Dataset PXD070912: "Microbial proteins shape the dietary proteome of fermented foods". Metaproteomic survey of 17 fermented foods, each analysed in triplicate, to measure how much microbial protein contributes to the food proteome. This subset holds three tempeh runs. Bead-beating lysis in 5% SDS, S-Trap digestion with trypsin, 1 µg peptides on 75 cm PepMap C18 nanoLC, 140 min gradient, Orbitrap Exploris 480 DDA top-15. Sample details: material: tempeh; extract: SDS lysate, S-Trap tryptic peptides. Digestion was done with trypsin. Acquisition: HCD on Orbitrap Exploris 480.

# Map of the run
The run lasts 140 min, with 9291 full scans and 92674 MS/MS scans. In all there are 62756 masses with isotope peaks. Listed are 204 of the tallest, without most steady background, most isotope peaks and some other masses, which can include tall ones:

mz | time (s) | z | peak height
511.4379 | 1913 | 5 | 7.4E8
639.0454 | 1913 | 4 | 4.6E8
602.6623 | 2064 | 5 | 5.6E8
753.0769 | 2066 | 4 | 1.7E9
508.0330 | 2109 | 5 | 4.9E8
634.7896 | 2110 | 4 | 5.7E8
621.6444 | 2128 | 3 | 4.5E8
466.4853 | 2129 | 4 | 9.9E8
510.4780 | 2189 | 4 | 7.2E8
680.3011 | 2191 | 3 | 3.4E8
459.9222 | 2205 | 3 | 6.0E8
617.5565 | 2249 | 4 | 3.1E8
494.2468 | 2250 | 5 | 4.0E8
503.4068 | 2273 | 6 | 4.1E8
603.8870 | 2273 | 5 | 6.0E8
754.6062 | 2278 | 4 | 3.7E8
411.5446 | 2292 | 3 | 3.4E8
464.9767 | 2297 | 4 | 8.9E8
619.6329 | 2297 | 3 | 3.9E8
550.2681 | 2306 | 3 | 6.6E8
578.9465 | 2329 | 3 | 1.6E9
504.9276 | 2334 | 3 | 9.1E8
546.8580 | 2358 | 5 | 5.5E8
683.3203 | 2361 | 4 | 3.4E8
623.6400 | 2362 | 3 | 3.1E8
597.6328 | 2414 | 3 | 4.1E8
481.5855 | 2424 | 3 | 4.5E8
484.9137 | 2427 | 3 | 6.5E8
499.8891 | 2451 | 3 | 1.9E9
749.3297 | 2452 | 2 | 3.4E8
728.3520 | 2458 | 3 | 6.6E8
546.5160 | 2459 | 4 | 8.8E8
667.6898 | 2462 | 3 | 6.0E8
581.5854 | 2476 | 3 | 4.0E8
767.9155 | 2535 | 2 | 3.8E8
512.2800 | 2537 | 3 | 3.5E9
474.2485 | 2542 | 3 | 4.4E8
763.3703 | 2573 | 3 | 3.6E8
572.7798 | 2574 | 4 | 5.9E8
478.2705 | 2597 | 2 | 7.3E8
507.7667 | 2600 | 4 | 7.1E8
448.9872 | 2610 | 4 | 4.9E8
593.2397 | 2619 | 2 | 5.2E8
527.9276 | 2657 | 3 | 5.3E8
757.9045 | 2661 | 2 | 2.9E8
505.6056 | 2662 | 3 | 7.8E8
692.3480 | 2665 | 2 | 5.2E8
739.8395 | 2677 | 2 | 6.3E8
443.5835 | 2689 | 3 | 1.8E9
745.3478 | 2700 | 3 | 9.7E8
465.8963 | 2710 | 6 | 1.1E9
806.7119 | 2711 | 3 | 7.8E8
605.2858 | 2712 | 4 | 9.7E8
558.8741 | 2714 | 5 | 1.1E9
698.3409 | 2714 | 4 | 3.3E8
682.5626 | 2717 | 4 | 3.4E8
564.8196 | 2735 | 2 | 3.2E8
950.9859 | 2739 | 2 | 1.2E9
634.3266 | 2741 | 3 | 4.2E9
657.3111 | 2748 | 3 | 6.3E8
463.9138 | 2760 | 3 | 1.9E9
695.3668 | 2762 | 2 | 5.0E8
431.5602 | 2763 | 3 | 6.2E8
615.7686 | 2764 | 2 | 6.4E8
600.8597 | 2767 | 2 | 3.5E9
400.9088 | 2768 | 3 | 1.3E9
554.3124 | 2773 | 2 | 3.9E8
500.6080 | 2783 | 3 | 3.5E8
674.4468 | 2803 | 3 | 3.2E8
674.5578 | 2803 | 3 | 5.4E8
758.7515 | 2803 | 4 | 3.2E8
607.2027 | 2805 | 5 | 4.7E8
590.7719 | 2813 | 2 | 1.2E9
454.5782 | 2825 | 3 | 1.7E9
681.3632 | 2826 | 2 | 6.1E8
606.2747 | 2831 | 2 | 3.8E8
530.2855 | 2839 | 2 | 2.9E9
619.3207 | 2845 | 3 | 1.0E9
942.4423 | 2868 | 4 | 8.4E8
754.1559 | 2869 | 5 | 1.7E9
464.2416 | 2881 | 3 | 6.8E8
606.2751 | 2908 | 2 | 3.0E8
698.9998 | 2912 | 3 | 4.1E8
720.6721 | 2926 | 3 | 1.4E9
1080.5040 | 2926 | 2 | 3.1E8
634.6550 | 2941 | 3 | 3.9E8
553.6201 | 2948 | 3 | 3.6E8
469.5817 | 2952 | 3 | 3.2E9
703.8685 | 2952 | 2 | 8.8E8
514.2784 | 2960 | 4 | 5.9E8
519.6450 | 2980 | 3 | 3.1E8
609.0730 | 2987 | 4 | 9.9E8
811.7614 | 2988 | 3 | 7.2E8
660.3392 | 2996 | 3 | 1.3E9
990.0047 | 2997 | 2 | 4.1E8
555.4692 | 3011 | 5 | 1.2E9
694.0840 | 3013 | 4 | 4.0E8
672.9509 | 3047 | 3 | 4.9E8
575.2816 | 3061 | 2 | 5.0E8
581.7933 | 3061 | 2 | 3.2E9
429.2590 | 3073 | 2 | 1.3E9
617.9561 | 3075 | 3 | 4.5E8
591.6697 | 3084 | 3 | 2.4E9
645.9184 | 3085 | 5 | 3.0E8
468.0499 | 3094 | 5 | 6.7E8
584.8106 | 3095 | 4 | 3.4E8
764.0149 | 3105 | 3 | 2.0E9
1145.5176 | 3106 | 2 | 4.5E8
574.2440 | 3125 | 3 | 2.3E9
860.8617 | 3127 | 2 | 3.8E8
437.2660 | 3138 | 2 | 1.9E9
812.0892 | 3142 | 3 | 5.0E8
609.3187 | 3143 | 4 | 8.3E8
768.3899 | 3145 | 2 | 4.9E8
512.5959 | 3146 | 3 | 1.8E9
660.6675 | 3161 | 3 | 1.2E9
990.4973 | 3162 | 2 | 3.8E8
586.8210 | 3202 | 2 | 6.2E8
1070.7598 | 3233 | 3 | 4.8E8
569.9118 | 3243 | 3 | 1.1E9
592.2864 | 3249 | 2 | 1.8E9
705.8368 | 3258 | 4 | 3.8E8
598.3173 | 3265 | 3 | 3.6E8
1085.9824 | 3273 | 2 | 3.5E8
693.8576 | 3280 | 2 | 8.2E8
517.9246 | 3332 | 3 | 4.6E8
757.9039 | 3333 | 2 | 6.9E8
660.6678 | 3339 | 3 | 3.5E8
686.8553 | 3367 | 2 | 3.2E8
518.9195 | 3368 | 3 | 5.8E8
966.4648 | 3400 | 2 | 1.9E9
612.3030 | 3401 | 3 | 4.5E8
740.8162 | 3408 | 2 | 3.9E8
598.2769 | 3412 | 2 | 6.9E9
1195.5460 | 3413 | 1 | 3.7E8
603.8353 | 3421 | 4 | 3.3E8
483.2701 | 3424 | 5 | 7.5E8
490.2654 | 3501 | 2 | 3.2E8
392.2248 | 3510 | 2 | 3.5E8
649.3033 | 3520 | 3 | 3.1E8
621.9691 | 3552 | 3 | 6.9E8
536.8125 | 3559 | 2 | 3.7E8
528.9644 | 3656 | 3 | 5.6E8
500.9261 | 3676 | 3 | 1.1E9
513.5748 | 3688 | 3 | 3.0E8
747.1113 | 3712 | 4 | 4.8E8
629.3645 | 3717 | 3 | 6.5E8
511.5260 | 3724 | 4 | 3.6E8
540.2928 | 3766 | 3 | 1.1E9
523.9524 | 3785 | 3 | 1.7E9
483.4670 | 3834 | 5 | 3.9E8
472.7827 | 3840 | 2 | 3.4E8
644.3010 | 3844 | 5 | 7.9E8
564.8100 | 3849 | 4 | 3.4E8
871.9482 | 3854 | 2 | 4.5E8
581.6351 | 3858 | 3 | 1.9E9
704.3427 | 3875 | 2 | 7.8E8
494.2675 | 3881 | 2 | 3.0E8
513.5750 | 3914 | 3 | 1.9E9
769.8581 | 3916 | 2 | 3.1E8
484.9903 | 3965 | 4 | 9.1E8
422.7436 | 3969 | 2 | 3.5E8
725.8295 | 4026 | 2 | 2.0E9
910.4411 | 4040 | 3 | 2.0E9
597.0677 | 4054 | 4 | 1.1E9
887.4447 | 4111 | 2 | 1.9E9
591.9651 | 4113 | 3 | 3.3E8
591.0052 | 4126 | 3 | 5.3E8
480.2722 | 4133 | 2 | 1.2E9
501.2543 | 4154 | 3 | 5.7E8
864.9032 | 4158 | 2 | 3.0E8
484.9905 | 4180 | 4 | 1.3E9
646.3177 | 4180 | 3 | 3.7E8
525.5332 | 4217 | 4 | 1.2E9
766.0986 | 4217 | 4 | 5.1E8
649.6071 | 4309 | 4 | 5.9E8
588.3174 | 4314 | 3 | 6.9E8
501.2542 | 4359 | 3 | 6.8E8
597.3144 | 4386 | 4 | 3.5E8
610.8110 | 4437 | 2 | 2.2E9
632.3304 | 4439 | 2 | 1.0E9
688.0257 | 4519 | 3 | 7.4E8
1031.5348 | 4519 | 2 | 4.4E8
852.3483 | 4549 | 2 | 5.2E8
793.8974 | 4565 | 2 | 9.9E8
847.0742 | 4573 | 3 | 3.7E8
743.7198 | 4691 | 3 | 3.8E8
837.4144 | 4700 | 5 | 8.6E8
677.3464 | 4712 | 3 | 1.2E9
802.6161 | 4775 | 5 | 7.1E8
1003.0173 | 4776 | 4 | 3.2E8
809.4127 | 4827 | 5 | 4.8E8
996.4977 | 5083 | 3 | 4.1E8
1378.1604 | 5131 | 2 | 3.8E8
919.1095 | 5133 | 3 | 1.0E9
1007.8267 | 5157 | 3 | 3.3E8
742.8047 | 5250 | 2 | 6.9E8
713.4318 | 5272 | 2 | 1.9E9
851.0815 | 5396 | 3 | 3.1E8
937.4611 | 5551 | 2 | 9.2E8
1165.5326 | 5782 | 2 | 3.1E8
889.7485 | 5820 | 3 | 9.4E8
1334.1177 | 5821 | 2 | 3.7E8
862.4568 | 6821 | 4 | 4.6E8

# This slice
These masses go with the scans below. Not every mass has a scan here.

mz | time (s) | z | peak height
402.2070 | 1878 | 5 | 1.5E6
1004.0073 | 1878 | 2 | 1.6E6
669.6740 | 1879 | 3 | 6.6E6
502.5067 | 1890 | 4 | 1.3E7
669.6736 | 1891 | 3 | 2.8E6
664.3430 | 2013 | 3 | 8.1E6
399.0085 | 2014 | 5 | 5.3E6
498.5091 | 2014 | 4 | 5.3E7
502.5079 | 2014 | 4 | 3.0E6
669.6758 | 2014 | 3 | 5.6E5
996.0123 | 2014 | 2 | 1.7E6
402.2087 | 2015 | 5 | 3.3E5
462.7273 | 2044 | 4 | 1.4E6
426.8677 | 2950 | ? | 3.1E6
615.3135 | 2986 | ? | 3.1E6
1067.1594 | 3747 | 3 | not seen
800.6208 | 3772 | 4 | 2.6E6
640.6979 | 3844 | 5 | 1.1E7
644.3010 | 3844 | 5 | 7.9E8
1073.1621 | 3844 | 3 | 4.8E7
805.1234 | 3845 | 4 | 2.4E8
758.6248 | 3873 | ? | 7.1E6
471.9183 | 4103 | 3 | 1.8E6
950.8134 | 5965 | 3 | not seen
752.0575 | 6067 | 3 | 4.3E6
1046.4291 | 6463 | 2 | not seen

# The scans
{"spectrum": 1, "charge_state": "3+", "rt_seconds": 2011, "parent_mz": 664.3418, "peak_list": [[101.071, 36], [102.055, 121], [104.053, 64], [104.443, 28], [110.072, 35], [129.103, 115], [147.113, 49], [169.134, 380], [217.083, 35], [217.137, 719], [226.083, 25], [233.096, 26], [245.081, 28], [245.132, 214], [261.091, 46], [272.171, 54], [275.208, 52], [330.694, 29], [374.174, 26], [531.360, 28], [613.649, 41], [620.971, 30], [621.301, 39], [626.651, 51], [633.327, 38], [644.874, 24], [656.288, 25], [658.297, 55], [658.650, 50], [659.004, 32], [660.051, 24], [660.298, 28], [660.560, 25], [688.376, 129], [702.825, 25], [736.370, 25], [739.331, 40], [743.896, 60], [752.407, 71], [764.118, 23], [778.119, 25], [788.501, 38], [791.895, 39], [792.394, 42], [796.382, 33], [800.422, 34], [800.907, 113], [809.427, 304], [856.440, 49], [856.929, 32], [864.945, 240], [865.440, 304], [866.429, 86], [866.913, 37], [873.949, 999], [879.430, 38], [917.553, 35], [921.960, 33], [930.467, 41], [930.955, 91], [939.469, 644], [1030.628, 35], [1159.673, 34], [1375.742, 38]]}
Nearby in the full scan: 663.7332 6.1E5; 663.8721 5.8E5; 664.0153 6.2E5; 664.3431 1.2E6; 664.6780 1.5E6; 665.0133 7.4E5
Ranked matches:
- IMENQSEELEEKQKKK: 99%
Peak annotations:
* 101.07 = Imm-Q
* 102.06 = Imm-E
* 104.05 = Imm-M
* 129.10 = y1-H2O
* 147.11 = y1
* 217.08 = internal SE
* 217.14 = a2
* 233.10 = internal ME-CO
* 245.13 = b2
* 261.09 = internal ME
* 275.21 = y2
* 374.17 = b3
* 531.36 = y4
* 626.65 = y15(3+)
* 688.38 = y11(2+)
* 743.90 = y12-NH3(2+)
* 752.41 = y12(2+)
* 788.50 = y6
* 800.42 = y13-H2O(2+)
* 800.91 = y13-NH3(2+)
* 809.43 = y13(2+)
* 864.95 = y14-H2O(2+)
* 865.44 = y14-NH3(2+)
* 873.95 = y14(2+)
* 930.47 = y15-H2O(2+)
* 930.96 = y15-NH3(2+)
* 939.47 = y15(2+)
* 1030.63 = y8
* 1159.67 = y9
* 1375.74 = y11

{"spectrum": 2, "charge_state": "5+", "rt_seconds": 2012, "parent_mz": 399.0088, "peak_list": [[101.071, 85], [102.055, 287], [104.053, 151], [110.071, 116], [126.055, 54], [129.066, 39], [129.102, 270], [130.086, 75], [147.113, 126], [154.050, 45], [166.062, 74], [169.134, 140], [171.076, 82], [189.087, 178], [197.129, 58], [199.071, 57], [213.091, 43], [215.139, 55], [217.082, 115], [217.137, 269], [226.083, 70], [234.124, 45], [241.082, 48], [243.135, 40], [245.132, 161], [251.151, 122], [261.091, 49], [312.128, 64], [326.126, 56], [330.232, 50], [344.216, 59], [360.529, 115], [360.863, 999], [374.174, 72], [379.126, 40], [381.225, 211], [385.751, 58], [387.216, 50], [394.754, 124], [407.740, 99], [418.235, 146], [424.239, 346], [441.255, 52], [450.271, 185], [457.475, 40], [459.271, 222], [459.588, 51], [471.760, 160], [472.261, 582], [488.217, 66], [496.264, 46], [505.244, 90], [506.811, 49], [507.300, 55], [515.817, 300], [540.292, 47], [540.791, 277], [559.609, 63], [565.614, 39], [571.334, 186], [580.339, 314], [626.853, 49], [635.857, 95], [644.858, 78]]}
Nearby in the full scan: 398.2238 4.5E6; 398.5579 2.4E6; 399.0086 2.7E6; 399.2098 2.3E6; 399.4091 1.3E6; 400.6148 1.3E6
Same neutral mass as scan 1, in a different charge state and at about the same time. Shared peaks include scan 1's b2, b3 and y1.
Ranked matches:
- IMENQSEELEEKQKKK: 99%
Peak annotations:
* 101.07 = Imm-Q
* 102.06 = Imm-E
* 104.05 = Imm-M
* 129.10 = y1-H2O
* 130.09 = y1-NH3
* 147.11 = y1
* 217.14 = a2
* 245.13 = b2
* 330.23 = y5(2+)
* 344.22 = y8(3+)
* 374.17 = b3
* 385.75 = y6-H2O(2+)
* 394.75 = y6(2+)
* 450.27 = y7-H2O(2+)
* 459.27 = y7(2+)
* 488.22 = b4
* 506.81 = y8-H2O(2+)
* 507.30 = y8-NH3(2+)
* 515.82 = y8(2+)
* 571.33 = y9-H2O(2+)
* 580.34 = y9(2+)
* 635.86 = y10-H2O(2+)
* 644.86 = y10(2+)

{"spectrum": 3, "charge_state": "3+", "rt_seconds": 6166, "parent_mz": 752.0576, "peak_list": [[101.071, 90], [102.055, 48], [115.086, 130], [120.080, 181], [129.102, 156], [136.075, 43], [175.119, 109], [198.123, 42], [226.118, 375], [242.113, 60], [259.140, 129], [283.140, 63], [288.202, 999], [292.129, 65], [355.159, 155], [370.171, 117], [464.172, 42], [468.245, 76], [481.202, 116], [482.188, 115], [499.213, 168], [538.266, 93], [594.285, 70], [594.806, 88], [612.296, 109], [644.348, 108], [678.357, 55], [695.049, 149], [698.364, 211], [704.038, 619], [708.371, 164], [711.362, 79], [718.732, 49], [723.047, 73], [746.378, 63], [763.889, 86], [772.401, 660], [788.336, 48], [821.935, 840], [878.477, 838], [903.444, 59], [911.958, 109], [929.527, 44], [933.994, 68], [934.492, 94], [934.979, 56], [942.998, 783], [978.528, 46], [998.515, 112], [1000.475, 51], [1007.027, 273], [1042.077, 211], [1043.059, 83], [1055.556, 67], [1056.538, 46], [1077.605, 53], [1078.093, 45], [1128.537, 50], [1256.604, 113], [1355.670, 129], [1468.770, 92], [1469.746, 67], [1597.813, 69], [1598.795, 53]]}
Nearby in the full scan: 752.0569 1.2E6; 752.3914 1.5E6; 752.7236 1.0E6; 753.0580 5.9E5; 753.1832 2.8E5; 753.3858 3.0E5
Ranked matches:
- SGPQELVQQVLSGGWREDIR: 99%
Peak annotations:
* 101.07 = Imm-Q
* 102.06 = Imm-E
* 175.12 = y1
* 198.12 = internal PQ-CO
* 226.12 = internal PQ
* 242.11 = b3
* 283.14 = internal GPQ
* 288.20 = y2
* 355.16 = internal PQE
* 370.17 = b4
* 468.25 = internal PQEL
* 481.20 = b5-H2O
* 482.19 = b5-NH3
* 499.21 = b5
* 538.27 = y9(2+)
* 594.29 = b6-H2O
* 594.81 = y10(2+)
* 612.30 = b6
* 644.35 = y11(2+)
* 704.04 = y18(3+)
* 708.37 = y12(2+)
* 711.36 = b7
* 723.05 = y19(3+)
* 746.38 = precursor-NH3(3+)
* 763.89 = y13-NH3(2+)
* 772.40 = y13(2+)
* 821.94 = y14(2+)
* 878.48 = y15(2+)
* 933.99 = y16-H2O(2+)
* 934.49 = y16-NH3(2+)
* 943.00 = y16(2+)
* 998.52 = y17-NH3(2+)
* 1007.03 = y17(2+)
* 1055.56 = y18(2+)

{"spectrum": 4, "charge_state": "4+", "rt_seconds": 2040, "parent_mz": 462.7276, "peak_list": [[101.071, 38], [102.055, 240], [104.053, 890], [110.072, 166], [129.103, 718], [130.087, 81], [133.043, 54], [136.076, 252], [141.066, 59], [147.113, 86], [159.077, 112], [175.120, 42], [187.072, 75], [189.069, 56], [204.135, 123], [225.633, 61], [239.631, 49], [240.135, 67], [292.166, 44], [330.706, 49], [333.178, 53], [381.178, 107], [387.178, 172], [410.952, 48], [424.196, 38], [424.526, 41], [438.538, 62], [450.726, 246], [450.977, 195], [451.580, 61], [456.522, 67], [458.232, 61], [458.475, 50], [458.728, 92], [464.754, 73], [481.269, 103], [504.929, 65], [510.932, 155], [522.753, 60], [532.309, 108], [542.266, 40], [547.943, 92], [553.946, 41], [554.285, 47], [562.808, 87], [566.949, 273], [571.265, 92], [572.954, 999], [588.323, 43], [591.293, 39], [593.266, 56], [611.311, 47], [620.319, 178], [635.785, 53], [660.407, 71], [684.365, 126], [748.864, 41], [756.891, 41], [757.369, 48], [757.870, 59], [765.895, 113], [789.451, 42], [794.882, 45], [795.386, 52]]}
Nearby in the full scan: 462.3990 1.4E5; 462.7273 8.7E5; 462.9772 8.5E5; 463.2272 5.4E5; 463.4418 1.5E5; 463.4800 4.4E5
Ranked matches:
- MGEYKDYTAEKAKEGK: 99%
Peak annotations:
* 102.06 = Imm-E
* 104.05 = Imm-M
* 129.10 = y1-H2O
* 130.09 = y1-NH3
* 136.08 = Imm-Y
* 147.11 = y1
* 159.08 = internal GE-CO
* 187.07 = internal GE
* 189.07 = b2
* 204.14 = y2
* 292.17 = internal YK
* 330.71 = y6(2+)
* 333.18 = y3
* 458.48 = precursor-NH3(4+)
* 458.73 = precursor-NH3(4+) iso1
* 481.27 = y9(2+)
* 510.93 = y13(3+)
* 532.31 = y5
* 553.95 = y14(3+)
* 554.29 = y10-NH3(2+)
* 572.95 = y15(3+)
* 611.31 = y11-H2O(2+)
* 620.32 = y11(2+)
* 660.41 = y6
* 684.37 = y12(2+)
* 756.89 = y13-H2O(2+)
* 765.90 = y13(2+)
* 789.45 = y7

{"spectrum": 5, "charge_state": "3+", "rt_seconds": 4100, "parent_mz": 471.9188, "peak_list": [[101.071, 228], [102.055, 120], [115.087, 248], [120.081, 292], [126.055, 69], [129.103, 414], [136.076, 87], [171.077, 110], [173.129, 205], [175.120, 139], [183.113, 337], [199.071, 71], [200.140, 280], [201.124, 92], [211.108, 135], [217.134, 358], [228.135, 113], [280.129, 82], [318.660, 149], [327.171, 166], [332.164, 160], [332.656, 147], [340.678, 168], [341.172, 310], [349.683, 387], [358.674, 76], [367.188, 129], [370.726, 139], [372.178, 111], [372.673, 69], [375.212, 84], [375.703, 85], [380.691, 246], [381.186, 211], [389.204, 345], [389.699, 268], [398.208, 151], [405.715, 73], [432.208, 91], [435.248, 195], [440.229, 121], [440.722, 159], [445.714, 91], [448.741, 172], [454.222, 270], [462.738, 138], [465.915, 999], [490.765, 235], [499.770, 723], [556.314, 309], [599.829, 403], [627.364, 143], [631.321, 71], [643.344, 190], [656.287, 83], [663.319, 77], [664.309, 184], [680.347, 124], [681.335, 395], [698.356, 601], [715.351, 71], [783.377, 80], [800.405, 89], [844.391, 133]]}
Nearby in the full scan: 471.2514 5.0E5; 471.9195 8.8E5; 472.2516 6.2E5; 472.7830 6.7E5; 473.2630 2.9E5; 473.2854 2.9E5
Ranked matches:
- QSSLEEIFK[+14.0157]YR: 85%
Peak annotations:
* 101.07 = a1
* 102.06 = Imm-E
* 120.08 = Imm-F
* 136.08 = Imm-Y
* 175.12 = y1
* 199.07 = b2-NH3
* 370.73 = y5(2+)
* 372.18 = internal LEE
* 398.21 = b4-H2O
* 435.25 = y6(2+)
* 465.92 = precursor-H2O(3+)
* 490.77 = y7-H2O(2+)
* 499.77 = y7(2+)
* 556.31 = y8(2+)
* 599.83 = y9(2+)
* 627.36 = y4
* 643.34 = y10(2+)
* 656.29 = b6-H2O

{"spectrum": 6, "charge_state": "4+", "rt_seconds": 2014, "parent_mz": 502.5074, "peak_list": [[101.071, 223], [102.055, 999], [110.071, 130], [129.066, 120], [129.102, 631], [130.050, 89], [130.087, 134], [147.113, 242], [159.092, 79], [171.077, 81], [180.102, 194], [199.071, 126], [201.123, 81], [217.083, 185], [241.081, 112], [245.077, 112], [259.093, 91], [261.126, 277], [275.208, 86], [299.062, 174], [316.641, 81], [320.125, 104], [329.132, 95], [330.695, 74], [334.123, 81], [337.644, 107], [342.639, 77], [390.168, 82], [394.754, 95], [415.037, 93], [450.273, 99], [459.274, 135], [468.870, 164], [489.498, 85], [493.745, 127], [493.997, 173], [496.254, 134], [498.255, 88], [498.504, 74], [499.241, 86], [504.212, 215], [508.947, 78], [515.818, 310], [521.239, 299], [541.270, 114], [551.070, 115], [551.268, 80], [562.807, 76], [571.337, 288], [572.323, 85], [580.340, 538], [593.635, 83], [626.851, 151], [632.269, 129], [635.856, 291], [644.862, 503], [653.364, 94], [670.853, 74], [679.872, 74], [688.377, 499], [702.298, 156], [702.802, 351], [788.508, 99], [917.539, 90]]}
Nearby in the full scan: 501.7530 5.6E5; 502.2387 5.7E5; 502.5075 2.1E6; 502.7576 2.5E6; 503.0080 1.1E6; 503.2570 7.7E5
Compared with scan 2, the neutral mass is about 15.99 Da heavier. Recurring here: that scan's y1, y6(2+), y7(2+), y8(2+), y9(2+) and y10(2+). Shifted by that mass: scan 2's b2 to 261.13, b3 to 390.17, b4 to 504.21.
Ranked matches:
- IM[+15.9949]ENQSEELEEKQKKK: 99%
Peak annotations:
* 101.07 = Imm-Q
* 102.06 = Imm-E
* 129.10 = y1-H2O
* 130.09 = y1-NH3
* 147.11 = y1
* 261.13 = b2
* 275.21 = y2
* 390.17 = b3
* 394.75 = y6(2+)
* 450.27 = y7-H2O(2+)
* 459.27 = y7(2+)
* 498.26 = precursor-NH3(4+)
* 498.50 = precursor-NH3(4+) iso1
* 504.21 = b4
* 515.82 = y8(2+)
* 571.34 = y9-H2O(2+)
* 580.34 = y9(2+)
* 632.27 = b5
* 635.86 = y10-H2O(2+)
* 644.86 = y10(2+)
* 679.87 = y11-NH3(2+)
* 688.38 = y11(2+)
* 788.51 = y6
* 917.54 = y7

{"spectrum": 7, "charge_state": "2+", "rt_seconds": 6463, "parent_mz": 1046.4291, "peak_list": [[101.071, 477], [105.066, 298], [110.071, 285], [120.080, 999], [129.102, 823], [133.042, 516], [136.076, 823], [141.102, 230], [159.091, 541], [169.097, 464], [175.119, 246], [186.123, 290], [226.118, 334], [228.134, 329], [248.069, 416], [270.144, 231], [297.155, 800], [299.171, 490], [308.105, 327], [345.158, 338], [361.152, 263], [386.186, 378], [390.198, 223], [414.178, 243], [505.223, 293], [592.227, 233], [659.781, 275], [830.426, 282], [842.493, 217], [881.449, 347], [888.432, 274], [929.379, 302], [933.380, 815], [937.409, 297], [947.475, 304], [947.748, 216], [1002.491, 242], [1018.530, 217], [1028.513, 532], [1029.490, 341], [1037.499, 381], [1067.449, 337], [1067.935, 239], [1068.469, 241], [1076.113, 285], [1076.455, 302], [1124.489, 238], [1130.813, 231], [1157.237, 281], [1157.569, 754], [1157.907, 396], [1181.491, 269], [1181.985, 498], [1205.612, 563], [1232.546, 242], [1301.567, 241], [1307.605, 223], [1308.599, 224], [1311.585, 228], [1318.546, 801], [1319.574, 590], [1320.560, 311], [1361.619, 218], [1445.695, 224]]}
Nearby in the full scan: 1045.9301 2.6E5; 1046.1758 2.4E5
Ranked matches: unassigned

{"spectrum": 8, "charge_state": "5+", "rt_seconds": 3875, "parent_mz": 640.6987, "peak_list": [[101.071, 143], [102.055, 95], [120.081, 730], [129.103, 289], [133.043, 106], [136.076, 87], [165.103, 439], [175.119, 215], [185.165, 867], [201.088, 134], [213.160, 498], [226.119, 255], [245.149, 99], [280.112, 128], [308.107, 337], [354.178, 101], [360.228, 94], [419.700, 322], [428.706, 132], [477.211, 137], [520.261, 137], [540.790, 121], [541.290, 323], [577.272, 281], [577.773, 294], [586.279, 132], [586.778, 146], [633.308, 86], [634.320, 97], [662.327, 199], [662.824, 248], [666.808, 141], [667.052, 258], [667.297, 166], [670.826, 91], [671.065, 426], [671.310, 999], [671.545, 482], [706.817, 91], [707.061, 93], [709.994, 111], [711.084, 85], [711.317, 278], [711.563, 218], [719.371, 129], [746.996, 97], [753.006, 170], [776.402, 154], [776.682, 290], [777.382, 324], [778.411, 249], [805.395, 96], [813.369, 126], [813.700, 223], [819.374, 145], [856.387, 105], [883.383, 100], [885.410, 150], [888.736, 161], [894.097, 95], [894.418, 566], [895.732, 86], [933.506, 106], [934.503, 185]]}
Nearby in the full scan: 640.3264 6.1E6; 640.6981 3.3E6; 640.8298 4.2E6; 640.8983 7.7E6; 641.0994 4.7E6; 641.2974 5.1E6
Ranked matches:
- LVFC[+57.0215]PQQAEDDKC[+57.0215]GDIGISID[-18.0106]HDDGTRR: 10%
- LVFC[+57.0215]PQQAEDDKC[+57.0215]GDIGISIDHD[-18.0106]DGTRR: 10%
- LVFC[+57.0215]PQQAEDDKC[+57.0215]GDIGISIDHDD[-18.0106]GTRR: 10%
These differ only in where the modification sits.
Peak annotations, assuming the first:
* 101.07 = Imm-Q
* 102.06 = Imm-E
* 120.08 = Imm-F
* 133.04 = Imm-C(cam)
* 175.12 = y1
* 185.17 = a2
* 213.16 = b2
* 245.15 = y4(2+)
* 354.18 = internal PQQ
* 360.23 = b3
* 419.70 = y7-H2O(2+)
* 428.71 = y7(2+)
* 477.21 = y8(2+)
* 520.26 = b4
* 577.27 = y10(2+)
* 577.77 = y10(2+) iso1
* 662.33 = y12(2+)
* 662.82 = y12(2+) iso1
* 671.31 = y18(3+)

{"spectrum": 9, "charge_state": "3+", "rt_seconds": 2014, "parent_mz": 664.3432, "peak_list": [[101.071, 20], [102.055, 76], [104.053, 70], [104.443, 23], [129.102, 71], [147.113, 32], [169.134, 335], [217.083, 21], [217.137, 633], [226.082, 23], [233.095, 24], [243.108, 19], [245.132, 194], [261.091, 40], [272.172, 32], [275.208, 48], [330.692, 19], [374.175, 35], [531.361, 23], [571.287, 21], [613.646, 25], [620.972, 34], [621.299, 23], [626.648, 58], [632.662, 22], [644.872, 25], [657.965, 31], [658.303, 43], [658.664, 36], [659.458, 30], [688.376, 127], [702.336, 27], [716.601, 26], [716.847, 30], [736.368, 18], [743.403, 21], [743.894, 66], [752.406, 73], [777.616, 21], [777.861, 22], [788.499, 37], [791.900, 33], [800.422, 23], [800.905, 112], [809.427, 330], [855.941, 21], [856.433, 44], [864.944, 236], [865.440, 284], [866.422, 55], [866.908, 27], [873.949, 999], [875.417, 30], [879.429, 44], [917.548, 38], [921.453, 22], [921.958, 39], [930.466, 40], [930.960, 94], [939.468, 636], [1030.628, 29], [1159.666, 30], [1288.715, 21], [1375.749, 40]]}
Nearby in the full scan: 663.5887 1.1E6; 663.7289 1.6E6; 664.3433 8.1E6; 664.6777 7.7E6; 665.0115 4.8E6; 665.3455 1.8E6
The same neutral mass as scan 2, at another charge and at about the same time. Shared peaks include that scan's b2, b3 and y1.
Ranked matches:
- IMENQSEELEEKQKKK: 99%
Peak annotations:
* 101.07 = Imm-Q
* 102.06 = Imm-E
* 104.05 = Imm-M
* 129.10 = y1-H2O
* 147.11 = y1
* 217.08 = internal SE
* 217.14 = a2
* 233.10 = internal ME-CO
* 243.11 = internal NQ
* 245.13 = b2
* 261.09 = internal ME
* 275.21 = y2
* 374.18 = b3
* 531.36 = y4
* 626.65 = y15(3+)
* 658.66 = precursor-NH3(3+)
* 659.46 = y5
* 688.38 = y11(2+)
* 743.40 = y12-H2O(2+)
* 743.89 = y12-NH3(2+)
* 752.41 = y12(2+)
* 788.50 = y6
* 800.42 = y13-H2O(2+)
* 809.43 = y13(2+)
* 864.94 = y14-H2O(2+)
* 865.44 = y14-NH3(2+)
* 873.95 = y14(2+)
* 917.55 = y7
* 930.47 = y15-H2O(2+)
* 930.96 = y15-NH3(2+)
* 939.47 = y15(2+)
* 1030.63 = y8
* 1159.67 = y9
* 1288.72 = y10
* 1375.75 = y11

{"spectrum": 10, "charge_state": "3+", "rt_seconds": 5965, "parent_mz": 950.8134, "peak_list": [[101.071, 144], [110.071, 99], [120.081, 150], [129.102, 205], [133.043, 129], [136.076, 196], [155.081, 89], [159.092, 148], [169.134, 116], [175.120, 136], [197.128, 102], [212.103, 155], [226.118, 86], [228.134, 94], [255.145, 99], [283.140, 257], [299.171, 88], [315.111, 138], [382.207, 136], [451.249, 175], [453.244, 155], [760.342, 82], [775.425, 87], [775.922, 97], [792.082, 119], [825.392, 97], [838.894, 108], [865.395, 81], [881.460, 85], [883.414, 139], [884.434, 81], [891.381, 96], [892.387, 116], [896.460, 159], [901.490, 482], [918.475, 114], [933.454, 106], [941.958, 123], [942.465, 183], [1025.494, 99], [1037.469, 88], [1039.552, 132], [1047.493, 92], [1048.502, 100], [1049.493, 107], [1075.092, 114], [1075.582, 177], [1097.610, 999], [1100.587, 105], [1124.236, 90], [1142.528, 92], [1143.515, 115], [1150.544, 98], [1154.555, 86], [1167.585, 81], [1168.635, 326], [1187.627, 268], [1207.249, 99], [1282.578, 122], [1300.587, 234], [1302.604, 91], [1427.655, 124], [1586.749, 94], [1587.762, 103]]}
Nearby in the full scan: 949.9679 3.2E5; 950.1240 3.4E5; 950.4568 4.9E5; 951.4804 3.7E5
Ranked matches:
- GPTADGDLGVC[+57.0215]VSAPGGAVAPVPTWTLQR isolated at M+1: 90%
Peak annotations:
* 101.07 = Imm-Q
* 133.04 = Imm-C(cam)
* 155.08 = b2
* 159.09 = Imm-W
* 175.12 = y1
* 212.10 = internal PGG
* 226.12 = internal APG
* 228.13 = a3
* 283.14 = internal APGG
* 299.17 = internal GAVA
* 382.21 = internal PGGAV
* 451.25 = y7(2+)
* 453.24 = internal PGGAVA
* 775.43 = y15(2+)
* 775.92 = y15(2+) iso1
* 865.40 = b10-H2O
* 883.41 = b10
* 901.49 = y7
* 1097.61 = y9
* 1142.53 = b12
* 1167.59 = y23-NH3(2+)
* 1168.64 = y10
* 1282.58 = b14-H2O
* 1300.59 = b14

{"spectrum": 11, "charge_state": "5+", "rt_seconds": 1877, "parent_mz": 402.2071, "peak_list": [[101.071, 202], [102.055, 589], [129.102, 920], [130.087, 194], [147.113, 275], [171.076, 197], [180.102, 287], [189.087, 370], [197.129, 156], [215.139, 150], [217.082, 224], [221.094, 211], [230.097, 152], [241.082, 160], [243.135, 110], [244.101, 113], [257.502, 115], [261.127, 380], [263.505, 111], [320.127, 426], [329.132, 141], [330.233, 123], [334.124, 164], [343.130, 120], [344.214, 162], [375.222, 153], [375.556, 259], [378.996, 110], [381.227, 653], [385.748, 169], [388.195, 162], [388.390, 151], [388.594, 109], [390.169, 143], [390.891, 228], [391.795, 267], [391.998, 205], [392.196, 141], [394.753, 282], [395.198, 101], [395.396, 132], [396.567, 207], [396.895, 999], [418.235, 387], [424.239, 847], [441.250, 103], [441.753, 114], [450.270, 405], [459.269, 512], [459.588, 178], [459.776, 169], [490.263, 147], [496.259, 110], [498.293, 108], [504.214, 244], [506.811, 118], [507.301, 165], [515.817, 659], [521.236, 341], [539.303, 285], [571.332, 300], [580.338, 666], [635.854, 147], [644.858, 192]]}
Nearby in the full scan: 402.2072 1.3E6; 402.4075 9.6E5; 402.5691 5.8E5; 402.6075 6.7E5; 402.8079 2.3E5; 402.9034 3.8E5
The same neutral mass as scan 6, at another charge, but 2 min earlier. Recurring here: scan 6's b2, b3, b4, y1, y6(2+), y8(2+), y9(2+) and y10(2+).
Ranked matches:
- IM[+15.9949]ENQSEELEEKQKKK: 99%
Peak annotations:
* 101.07 = Imm-Q
* 102.06 = Imm-E
* 129.10 = y1-H2O
* 130.09 = y1-NH3
* 147.11 = y1
* 197.13 = b2-CH4SO
* 261.13 = b2
* 263.51 = y6(3+)
* 330.23 = y5(2+)
* 344.21 = y8(3+)
* 385.75 = y6-H2O(2+)
* 390.17 = b3
* 394.75 = y6(2+)
* 450.27 = y7-H2O(2+)
* 504.21 = b4
* 506.81 = y8-H2O(2+)
* 507.30 = y8-NH3(2+)
* 515.82 = y8(2+)
* 571.33 = y9-H2O(2+)
* 580.34 = y9(2+)
* 635.85 = y10-H2O(2+)
* 644.86 = y10(2+)

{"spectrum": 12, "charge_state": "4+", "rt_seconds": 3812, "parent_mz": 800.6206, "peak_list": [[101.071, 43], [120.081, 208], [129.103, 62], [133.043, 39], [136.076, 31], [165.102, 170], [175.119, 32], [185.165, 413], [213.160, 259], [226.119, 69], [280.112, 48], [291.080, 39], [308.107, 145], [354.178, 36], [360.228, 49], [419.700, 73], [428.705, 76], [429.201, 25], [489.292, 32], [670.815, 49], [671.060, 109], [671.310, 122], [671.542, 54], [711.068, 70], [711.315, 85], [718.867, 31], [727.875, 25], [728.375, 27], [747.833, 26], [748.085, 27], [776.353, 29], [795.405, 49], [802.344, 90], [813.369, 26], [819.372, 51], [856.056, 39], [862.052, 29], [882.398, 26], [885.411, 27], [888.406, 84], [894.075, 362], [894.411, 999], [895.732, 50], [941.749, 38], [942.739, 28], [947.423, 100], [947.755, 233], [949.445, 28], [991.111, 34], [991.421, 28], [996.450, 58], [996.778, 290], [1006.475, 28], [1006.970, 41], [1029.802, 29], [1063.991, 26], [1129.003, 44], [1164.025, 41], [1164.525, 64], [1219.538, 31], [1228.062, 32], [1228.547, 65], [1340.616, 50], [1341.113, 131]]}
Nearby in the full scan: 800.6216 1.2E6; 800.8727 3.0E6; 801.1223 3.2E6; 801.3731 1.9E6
Ranked matches: unassigned

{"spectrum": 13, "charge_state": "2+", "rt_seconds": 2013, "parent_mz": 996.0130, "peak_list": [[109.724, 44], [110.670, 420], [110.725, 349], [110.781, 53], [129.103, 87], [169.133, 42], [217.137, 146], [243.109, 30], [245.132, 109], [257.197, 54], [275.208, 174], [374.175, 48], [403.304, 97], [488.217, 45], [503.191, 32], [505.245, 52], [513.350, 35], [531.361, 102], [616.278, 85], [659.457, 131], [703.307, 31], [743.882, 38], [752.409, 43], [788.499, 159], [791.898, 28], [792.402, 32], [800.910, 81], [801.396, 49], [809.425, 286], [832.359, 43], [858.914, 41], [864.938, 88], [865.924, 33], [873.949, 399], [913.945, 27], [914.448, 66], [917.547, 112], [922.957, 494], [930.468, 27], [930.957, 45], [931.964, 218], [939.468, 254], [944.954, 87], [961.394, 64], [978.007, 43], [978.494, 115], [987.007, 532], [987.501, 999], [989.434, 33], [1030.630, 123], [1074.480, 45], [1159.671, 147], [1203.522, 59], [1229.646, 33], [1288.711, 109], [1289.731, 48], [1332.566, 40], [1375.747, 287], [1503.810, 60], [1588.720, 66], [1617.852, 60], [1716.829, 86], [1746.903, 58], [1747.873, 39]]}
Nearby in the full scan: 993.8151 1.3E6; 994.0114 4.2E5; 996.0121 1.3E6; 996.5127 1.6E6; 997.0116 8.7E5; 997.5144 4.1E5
The same neutral mass as scan 9, in a different charge state and at about the same time. Shared peaks include scan 9's y8, y9, y10, y11, y12(2+), y13(2+), y14(2+) and y15(2+).
Ranked matches:
- IMENQSEELEEKQKKK: 99%
Peak annotations:
* 129.10 = y1-H2O
* 217.14 = a2
* 243.11 = internal NQ
* 245.13 = b2
* 257.20 = y2-H2O
* 275.21 = y2
* 374.18 = b3
* 403.30 = y3
* 488.22 = b4
* 503.19 = internal MENQ
* 513.35 = y4-H2O
* 531.36 = y4
* 616.28 = b5
* 659.46 = y5
* 703.31 = b6
* 743.88 = y12-NH3(2+)
* 752.41 = y12(2+)
* 788.50 = y6
* 800.91 = y13-NH3(2+)
* 809.43 = y13(2+)
* 832.36 = b7
* 858.91 = b14(2+)
* 864.94 = y14-H2O(2+)
* 873.95 = y14(2+)
* 913.95 = b15-H2O(2+)
* 914.45 = b15-NH3(2+)
* 917.55 = y7
* 922.96 = b15(2+)
* 930.47 = y15-H2O(2+)
* 930.96 = y15-NH3(2+)
* 939.47 = y15(2+)
* 961.39 = b8
* 987.01 = precursor-H2O(2+)
* 987.50 = precursor-NH3(2+)
* 1030.63 = y8
* 1074.48 = b9
* 1159.67 = y9
* 1203.52 = b10
* 1288.71 = y10
* 1332.57 = b11
* 1375.75 = y11
* 1503.81 = y12
* 1588.72 = b13
* 1617.85 = y13
* 1716.83 = b14
* 1746.90 = y14

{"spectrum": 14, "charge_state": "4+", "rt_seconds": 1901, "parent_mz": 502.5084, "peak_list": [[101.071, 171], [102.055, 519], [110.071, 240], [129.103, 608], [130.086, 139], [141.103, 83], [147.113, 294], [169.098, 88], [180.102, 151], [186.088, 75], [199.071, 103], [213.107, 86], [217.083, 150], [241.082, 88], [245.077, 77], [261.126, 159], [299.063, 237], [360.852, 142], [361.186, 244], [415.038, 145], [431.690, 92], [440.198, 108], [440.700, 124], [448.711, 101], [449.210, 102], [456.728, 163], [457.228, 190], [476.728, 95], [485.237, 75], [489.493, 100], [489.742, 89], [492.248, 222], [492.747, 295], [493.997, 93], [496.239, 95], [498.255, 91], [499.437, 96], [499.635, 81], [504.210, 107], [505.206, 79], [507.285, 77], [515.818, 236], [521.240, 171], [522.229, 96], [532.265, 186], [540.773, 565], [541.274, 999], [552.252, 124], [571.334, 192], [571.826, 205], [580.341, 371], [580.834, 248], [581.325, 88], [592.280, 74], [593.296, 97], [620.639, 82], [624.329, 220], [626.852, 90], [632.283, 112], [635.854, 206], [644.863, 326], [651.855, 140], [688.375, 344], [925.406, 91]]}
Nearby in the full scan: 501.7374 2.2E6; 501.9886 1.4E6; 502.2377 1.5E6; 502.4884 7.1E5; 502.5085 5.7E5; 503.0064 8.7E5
Same precursor as scan 6, but 2 min earlier. Recurring here: that scan's b2, b4, b5, y1, y8(2+), y9(2+), y10(2+) and y11(2+).
Ranked matches:
- IM[+15.9949]ENQSEELEEKQKKK: 90%
Peak annotations:
* 101.07 = Imm-Q
* 102.06 = Imm-E
* 129.10 = y1-H2O
* 130.09 = y1-NH3
* 147.11 = y1
* 261.13 = b2
* 498.26 = precursor-NH3(4+)
* 504.21 = b4
* 515.82 = y8(2+)
* 571.33 = y9-H2O(2+)
* 571.83 = y9-NH3(2+)
* 580.34 = y9(2+)
* 632.28 = b5
* 635.85 = y10-H2O(2+)
* 644.86 = y10(2+)
* 688.38 = y11(2+)

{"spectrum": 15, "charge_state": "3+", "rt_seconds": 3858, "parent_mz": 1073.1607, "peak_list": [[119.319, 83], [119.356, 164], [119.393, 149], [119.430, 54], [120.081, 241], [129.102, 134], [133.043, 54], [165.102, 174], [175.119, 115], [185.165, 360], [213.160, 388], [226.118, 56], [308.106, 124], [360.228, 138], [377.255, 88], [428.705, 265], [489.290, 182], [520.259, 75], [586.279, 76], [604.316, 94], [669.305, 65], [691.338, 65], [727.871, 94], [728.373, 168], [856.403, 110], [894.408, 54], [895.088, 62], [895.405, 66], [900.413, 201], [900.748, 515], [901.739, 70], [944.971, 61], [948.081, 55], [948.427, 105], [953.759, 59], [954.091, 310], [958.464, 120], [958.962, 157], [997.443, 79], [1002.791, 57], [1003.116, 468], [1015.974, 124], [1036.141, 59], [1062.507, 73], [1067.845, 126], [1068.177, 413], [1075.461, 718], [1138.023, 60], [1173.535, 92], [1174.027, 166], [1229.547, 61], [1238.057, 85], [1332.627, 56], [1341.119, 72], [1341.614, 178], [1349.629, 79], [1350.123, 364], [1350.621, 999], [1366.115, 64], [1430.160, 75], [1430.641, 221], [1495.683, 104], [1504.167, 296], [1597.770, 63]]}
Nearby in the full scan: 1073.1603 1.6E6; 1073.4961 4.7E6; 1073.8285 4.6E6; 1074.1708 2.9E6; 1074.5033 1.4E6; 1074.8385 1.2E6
Ranked matches:
- LVFC[+57.0215]PQQAEDDKC[+57.0215]GDIGISIDHDDGTRR: 90%
Peak annotations:
* 120.08 = Imm-F
* 133.04 = Imm-C(cam)
* 175.12 = y1
* 185.17 = a2
* 213.16 = b2
* 360.23 = b3
* 428.71 = y7(2+)
* 489.29 = y4
* 520.26 = b4
* 586.28 = y10(2+)
* 604.32 = y5
* 727.87 = y13(2+)
* 856.40 = y7

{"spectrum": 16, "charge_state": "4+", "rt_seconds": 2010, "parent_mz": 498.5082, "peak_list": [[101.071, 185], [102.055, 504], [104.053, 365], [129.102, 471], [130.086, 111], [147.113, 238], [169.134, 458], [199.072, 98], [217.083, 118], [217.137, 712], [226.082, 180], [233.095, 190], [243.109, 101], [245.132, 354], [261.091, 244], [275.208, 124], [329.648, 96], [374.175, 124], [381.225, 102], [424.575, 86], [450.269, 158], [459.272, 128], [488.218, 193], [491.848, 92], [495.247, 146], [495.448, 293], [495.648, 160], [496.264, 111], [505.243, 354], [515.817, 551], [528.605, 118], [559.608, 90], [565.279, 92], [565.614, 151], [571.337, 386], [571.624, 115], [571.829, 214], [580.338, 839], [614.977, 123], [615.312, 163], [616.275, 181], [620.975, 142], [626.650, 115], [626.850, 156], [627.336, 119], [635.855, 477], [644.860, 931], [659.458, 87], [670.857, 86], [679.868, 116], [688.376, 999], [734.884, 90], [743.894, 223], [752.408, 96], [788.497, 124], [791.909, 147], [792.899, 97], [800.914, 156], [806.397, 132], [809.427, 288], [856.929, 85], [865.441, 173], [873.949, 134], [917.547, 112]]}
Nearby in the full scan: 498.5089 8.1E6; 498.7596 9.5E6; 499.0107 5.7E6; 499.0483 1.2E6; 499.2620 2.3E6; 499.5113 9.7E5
Same neutral mass as scan 1, in a different charge state and at about the same time. Recurring here: scan 1's y1, y2, y6, y11(2+), y12(2+), y13(2+), y14(2+) and y15(3+).
Ranked matches:
- IMENQSEELEEKQKKK: 99%
Peak annotations:
* 101.07 = Imm-Q
* 102.06 = Imm-E
* 104.05 = Imm-M
* 129.10 = y1-H2O
* 130.09 = y1-NH3
* 147.11 = y1
* 199.07 = internal SE-H2O
* 217.08 = internal SE
* 217.14 = a2
* 233.10 = internal ME-CO
* 243.11 = internal NQ
* 245.13 = b2
* 261.09 = internal ME
* 275.21 = y2
* 374.18 = b3
* 450.27 = y7-H2O(2+)
* 459.27 = y7(2+)
* 488.22 = b4
* 515.82 = y8(2+)
* 571.34 = y9-H2O(2+)
* 571.83 = y9-NH3(2+)
* 580.34 = y9(2+)
* 616.28 = b5
* 626.65 = y15(3+)
* 635.86 = y10-H2O(2+)
* 644.86 = y10(2+)
* 659.46 = y5
* 679.87 = y11-NH3(2+)
* 688.38 = y11(2+)
* 743.89 = y12-NH3(2+)
* 752.41 = y12(2+)
* 788.50 = y6
* 800.91 = y13-NH3(2+)
* 809.43 = y13(2+)
* 865.44 = y14-NH3(2+)
* 873.95 = y14(2+)
* 917.55 = y7

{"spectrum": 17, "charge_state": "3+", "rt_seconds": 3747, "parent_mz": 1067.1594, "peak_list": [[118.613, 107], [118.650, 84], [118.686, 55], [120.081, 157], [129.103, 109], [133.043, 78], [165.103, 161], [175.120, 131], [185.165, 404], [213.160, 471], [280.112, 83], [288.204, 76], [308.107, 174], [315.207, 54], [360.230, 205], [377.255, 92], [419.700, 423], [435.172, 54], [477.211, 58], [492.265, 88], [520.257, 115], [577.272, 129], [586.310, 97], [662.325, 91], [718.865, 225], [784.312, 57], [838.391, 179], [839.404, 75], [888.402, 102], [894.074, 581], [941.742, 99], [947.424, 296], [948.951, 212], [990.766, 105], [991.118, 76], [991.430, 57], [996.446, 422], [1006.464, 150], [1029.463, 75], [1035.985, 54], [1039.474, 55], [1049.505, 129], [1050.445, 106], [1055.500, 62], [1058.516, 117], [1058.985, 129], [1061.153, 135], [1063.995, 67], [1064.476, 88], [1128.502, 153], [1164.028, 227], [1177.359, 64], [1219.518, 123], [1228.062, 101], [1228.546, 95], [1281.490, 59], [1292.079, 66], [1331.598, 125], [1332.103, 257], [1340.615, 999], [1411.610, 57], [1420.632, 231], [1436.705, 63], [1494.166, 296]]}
Compared with scan 15, the neutral mass is about 18.00 Da lighter. Shared peaks include that scan's b2, b3, b4 and y1. Shifted by that mass, divided by the ion's charge: that scan's y5 to 586.31, y7 to 838.39, y7(2+) to 419.70, y10(2+) to 577.27, y13(2+) to 718.87.
Ranked matches:
- LVFC[+57.0215]PQQAEDDKC[+57.0215]GDIGISIDHDDGT[-18.0106]RR: 55%
- LVFC[+57.0215]PQQAEDDKC[+57.0215]GDIGISIDHDD[-18.0106]GTRR: 25%
- LVFC[+57.0215]PQQAEDDKC[+57.0215]GDIGISIDHD[-18.0106]DGTRR: 5%
These differ only in where the modification sits.
Peak annotations, assuming the first:
* 120.08 = Imm-F
* 133.04 = Imm-C(cam)
* 175.12 = y1
* 185.17 = a2
* 213.16 = b2
* 280.11 = internal FC[+57.0215]-CO
* 308.11 = internal FC[+57.0215]
* 360.23 = b3
* 419.70 = y7(2+)
* 477.21 = y8(2+)
* 492.27 = a4
* 520.26 = b4
* 577.27 = y10(2+)
* 586.31 = y5
* 662.33 = y12(2+)
* 718.87 = y13(2+)
* 838.39 = y7
* 948.95 = y17(2+)
* 996.45 = y26(3+)
* 1006.46 = y18(2+)
* 1029.46 = y27(3+)
* 1055.50 = b9-H2O
* 1058.99 = b19-NH3(2+)
* 1061.15 = precursor-H2O(3+)
* 1064.00 = y19(2+)
* 1128.50 = y20(2+)
* 1164.03 = y21(2+)
* 1219.52 = y22-NH3(2+)
* 1228.06 = y22(2+)
* 1292.08 = y23(2+)
* 1331.60 = y24-H2O(2+)
* 1332.10 = y24-NH3(2+)
* 1340.62 = y24(2+)
* 1411.61 = y25-H2O(2+)
* 1420.63 = y25(2+)
* 1436.71 = y13
* 1494.17 = y26(2+)

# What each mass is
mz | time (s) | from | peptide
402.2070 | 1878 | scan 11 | IM[+15.9949]ENQSEELEEKQKKK
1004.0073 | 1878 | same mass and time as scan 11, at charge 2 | IM[+15.9949]ENQSEELEEKQKKK
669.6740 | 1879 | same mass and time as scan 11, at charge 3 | IM[+15.9949]ENQSEELEEKQKKK
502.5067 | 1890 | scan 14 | IM[+15.9949]ENQSEELEEKQKKK
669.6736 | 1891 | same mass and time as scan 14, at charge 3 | IM[+15.9949]ENQSEELEEKQKKK
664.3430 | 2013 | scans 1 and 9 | IMENQSEELEEKQKKK
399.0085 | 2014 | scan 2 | IMENQSEELEEKQKKK
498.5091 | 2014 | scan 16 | IMENQSEELEEKQKKK
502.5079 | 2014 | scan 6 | IM[+15.9949]ENQSEELEEKQKKK
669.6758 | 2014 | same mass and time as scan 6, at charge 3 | IM[+15.9949]ENQSEELEEKQKKK
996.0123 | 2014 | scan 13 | IMENQSEELEEKQKKK
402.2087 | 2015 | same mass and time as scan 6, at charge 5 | IM[+15.9949]ENQSEELEEKQKKK
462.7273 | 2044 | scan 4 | MGEYKDYTAEKAKEGK
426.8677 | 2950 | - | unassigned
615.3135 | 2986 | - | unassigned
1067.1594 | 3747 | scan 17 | LVFC[+57.0215]PQQAEDDKC[+57.0215]GDIGISIDHDDGT[-18.0106]RR (site uncertain)
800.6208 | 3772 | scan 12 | unassigned
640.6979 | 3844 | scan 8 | LVFC[+57.0215]PQQAEDDKC[+57.0215]GDIGISID[-18.0106]HDDGTRR (only a guess)
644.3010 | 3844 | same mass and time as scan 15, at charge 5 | LVFC[+57.0215]PQQAEDDKC[+57.0215]GDIGISIDHDDGTRR
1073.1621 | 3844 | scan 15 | LVFC[+57.0215]PQQAEDDKC[+57.0215]GDIGISIDHDDGTRR
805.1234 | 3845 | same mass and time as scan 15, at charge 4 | LVFC[+57.0215]PQQAEDDKC[+57.0215]GDIGISIDHDDGTRR
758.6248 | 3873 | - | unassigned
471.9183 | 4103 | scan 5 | QSSLEEIFK[+14.0157]YR
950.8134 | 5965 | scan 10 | GPTADGDLGVC[+57.0215]VSAPGGAVAPVPTWTLQR isolated at M+1
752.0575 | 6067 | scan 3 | SGPQELVQQVLSGGWREDIR
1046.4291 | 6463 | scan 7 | unassigned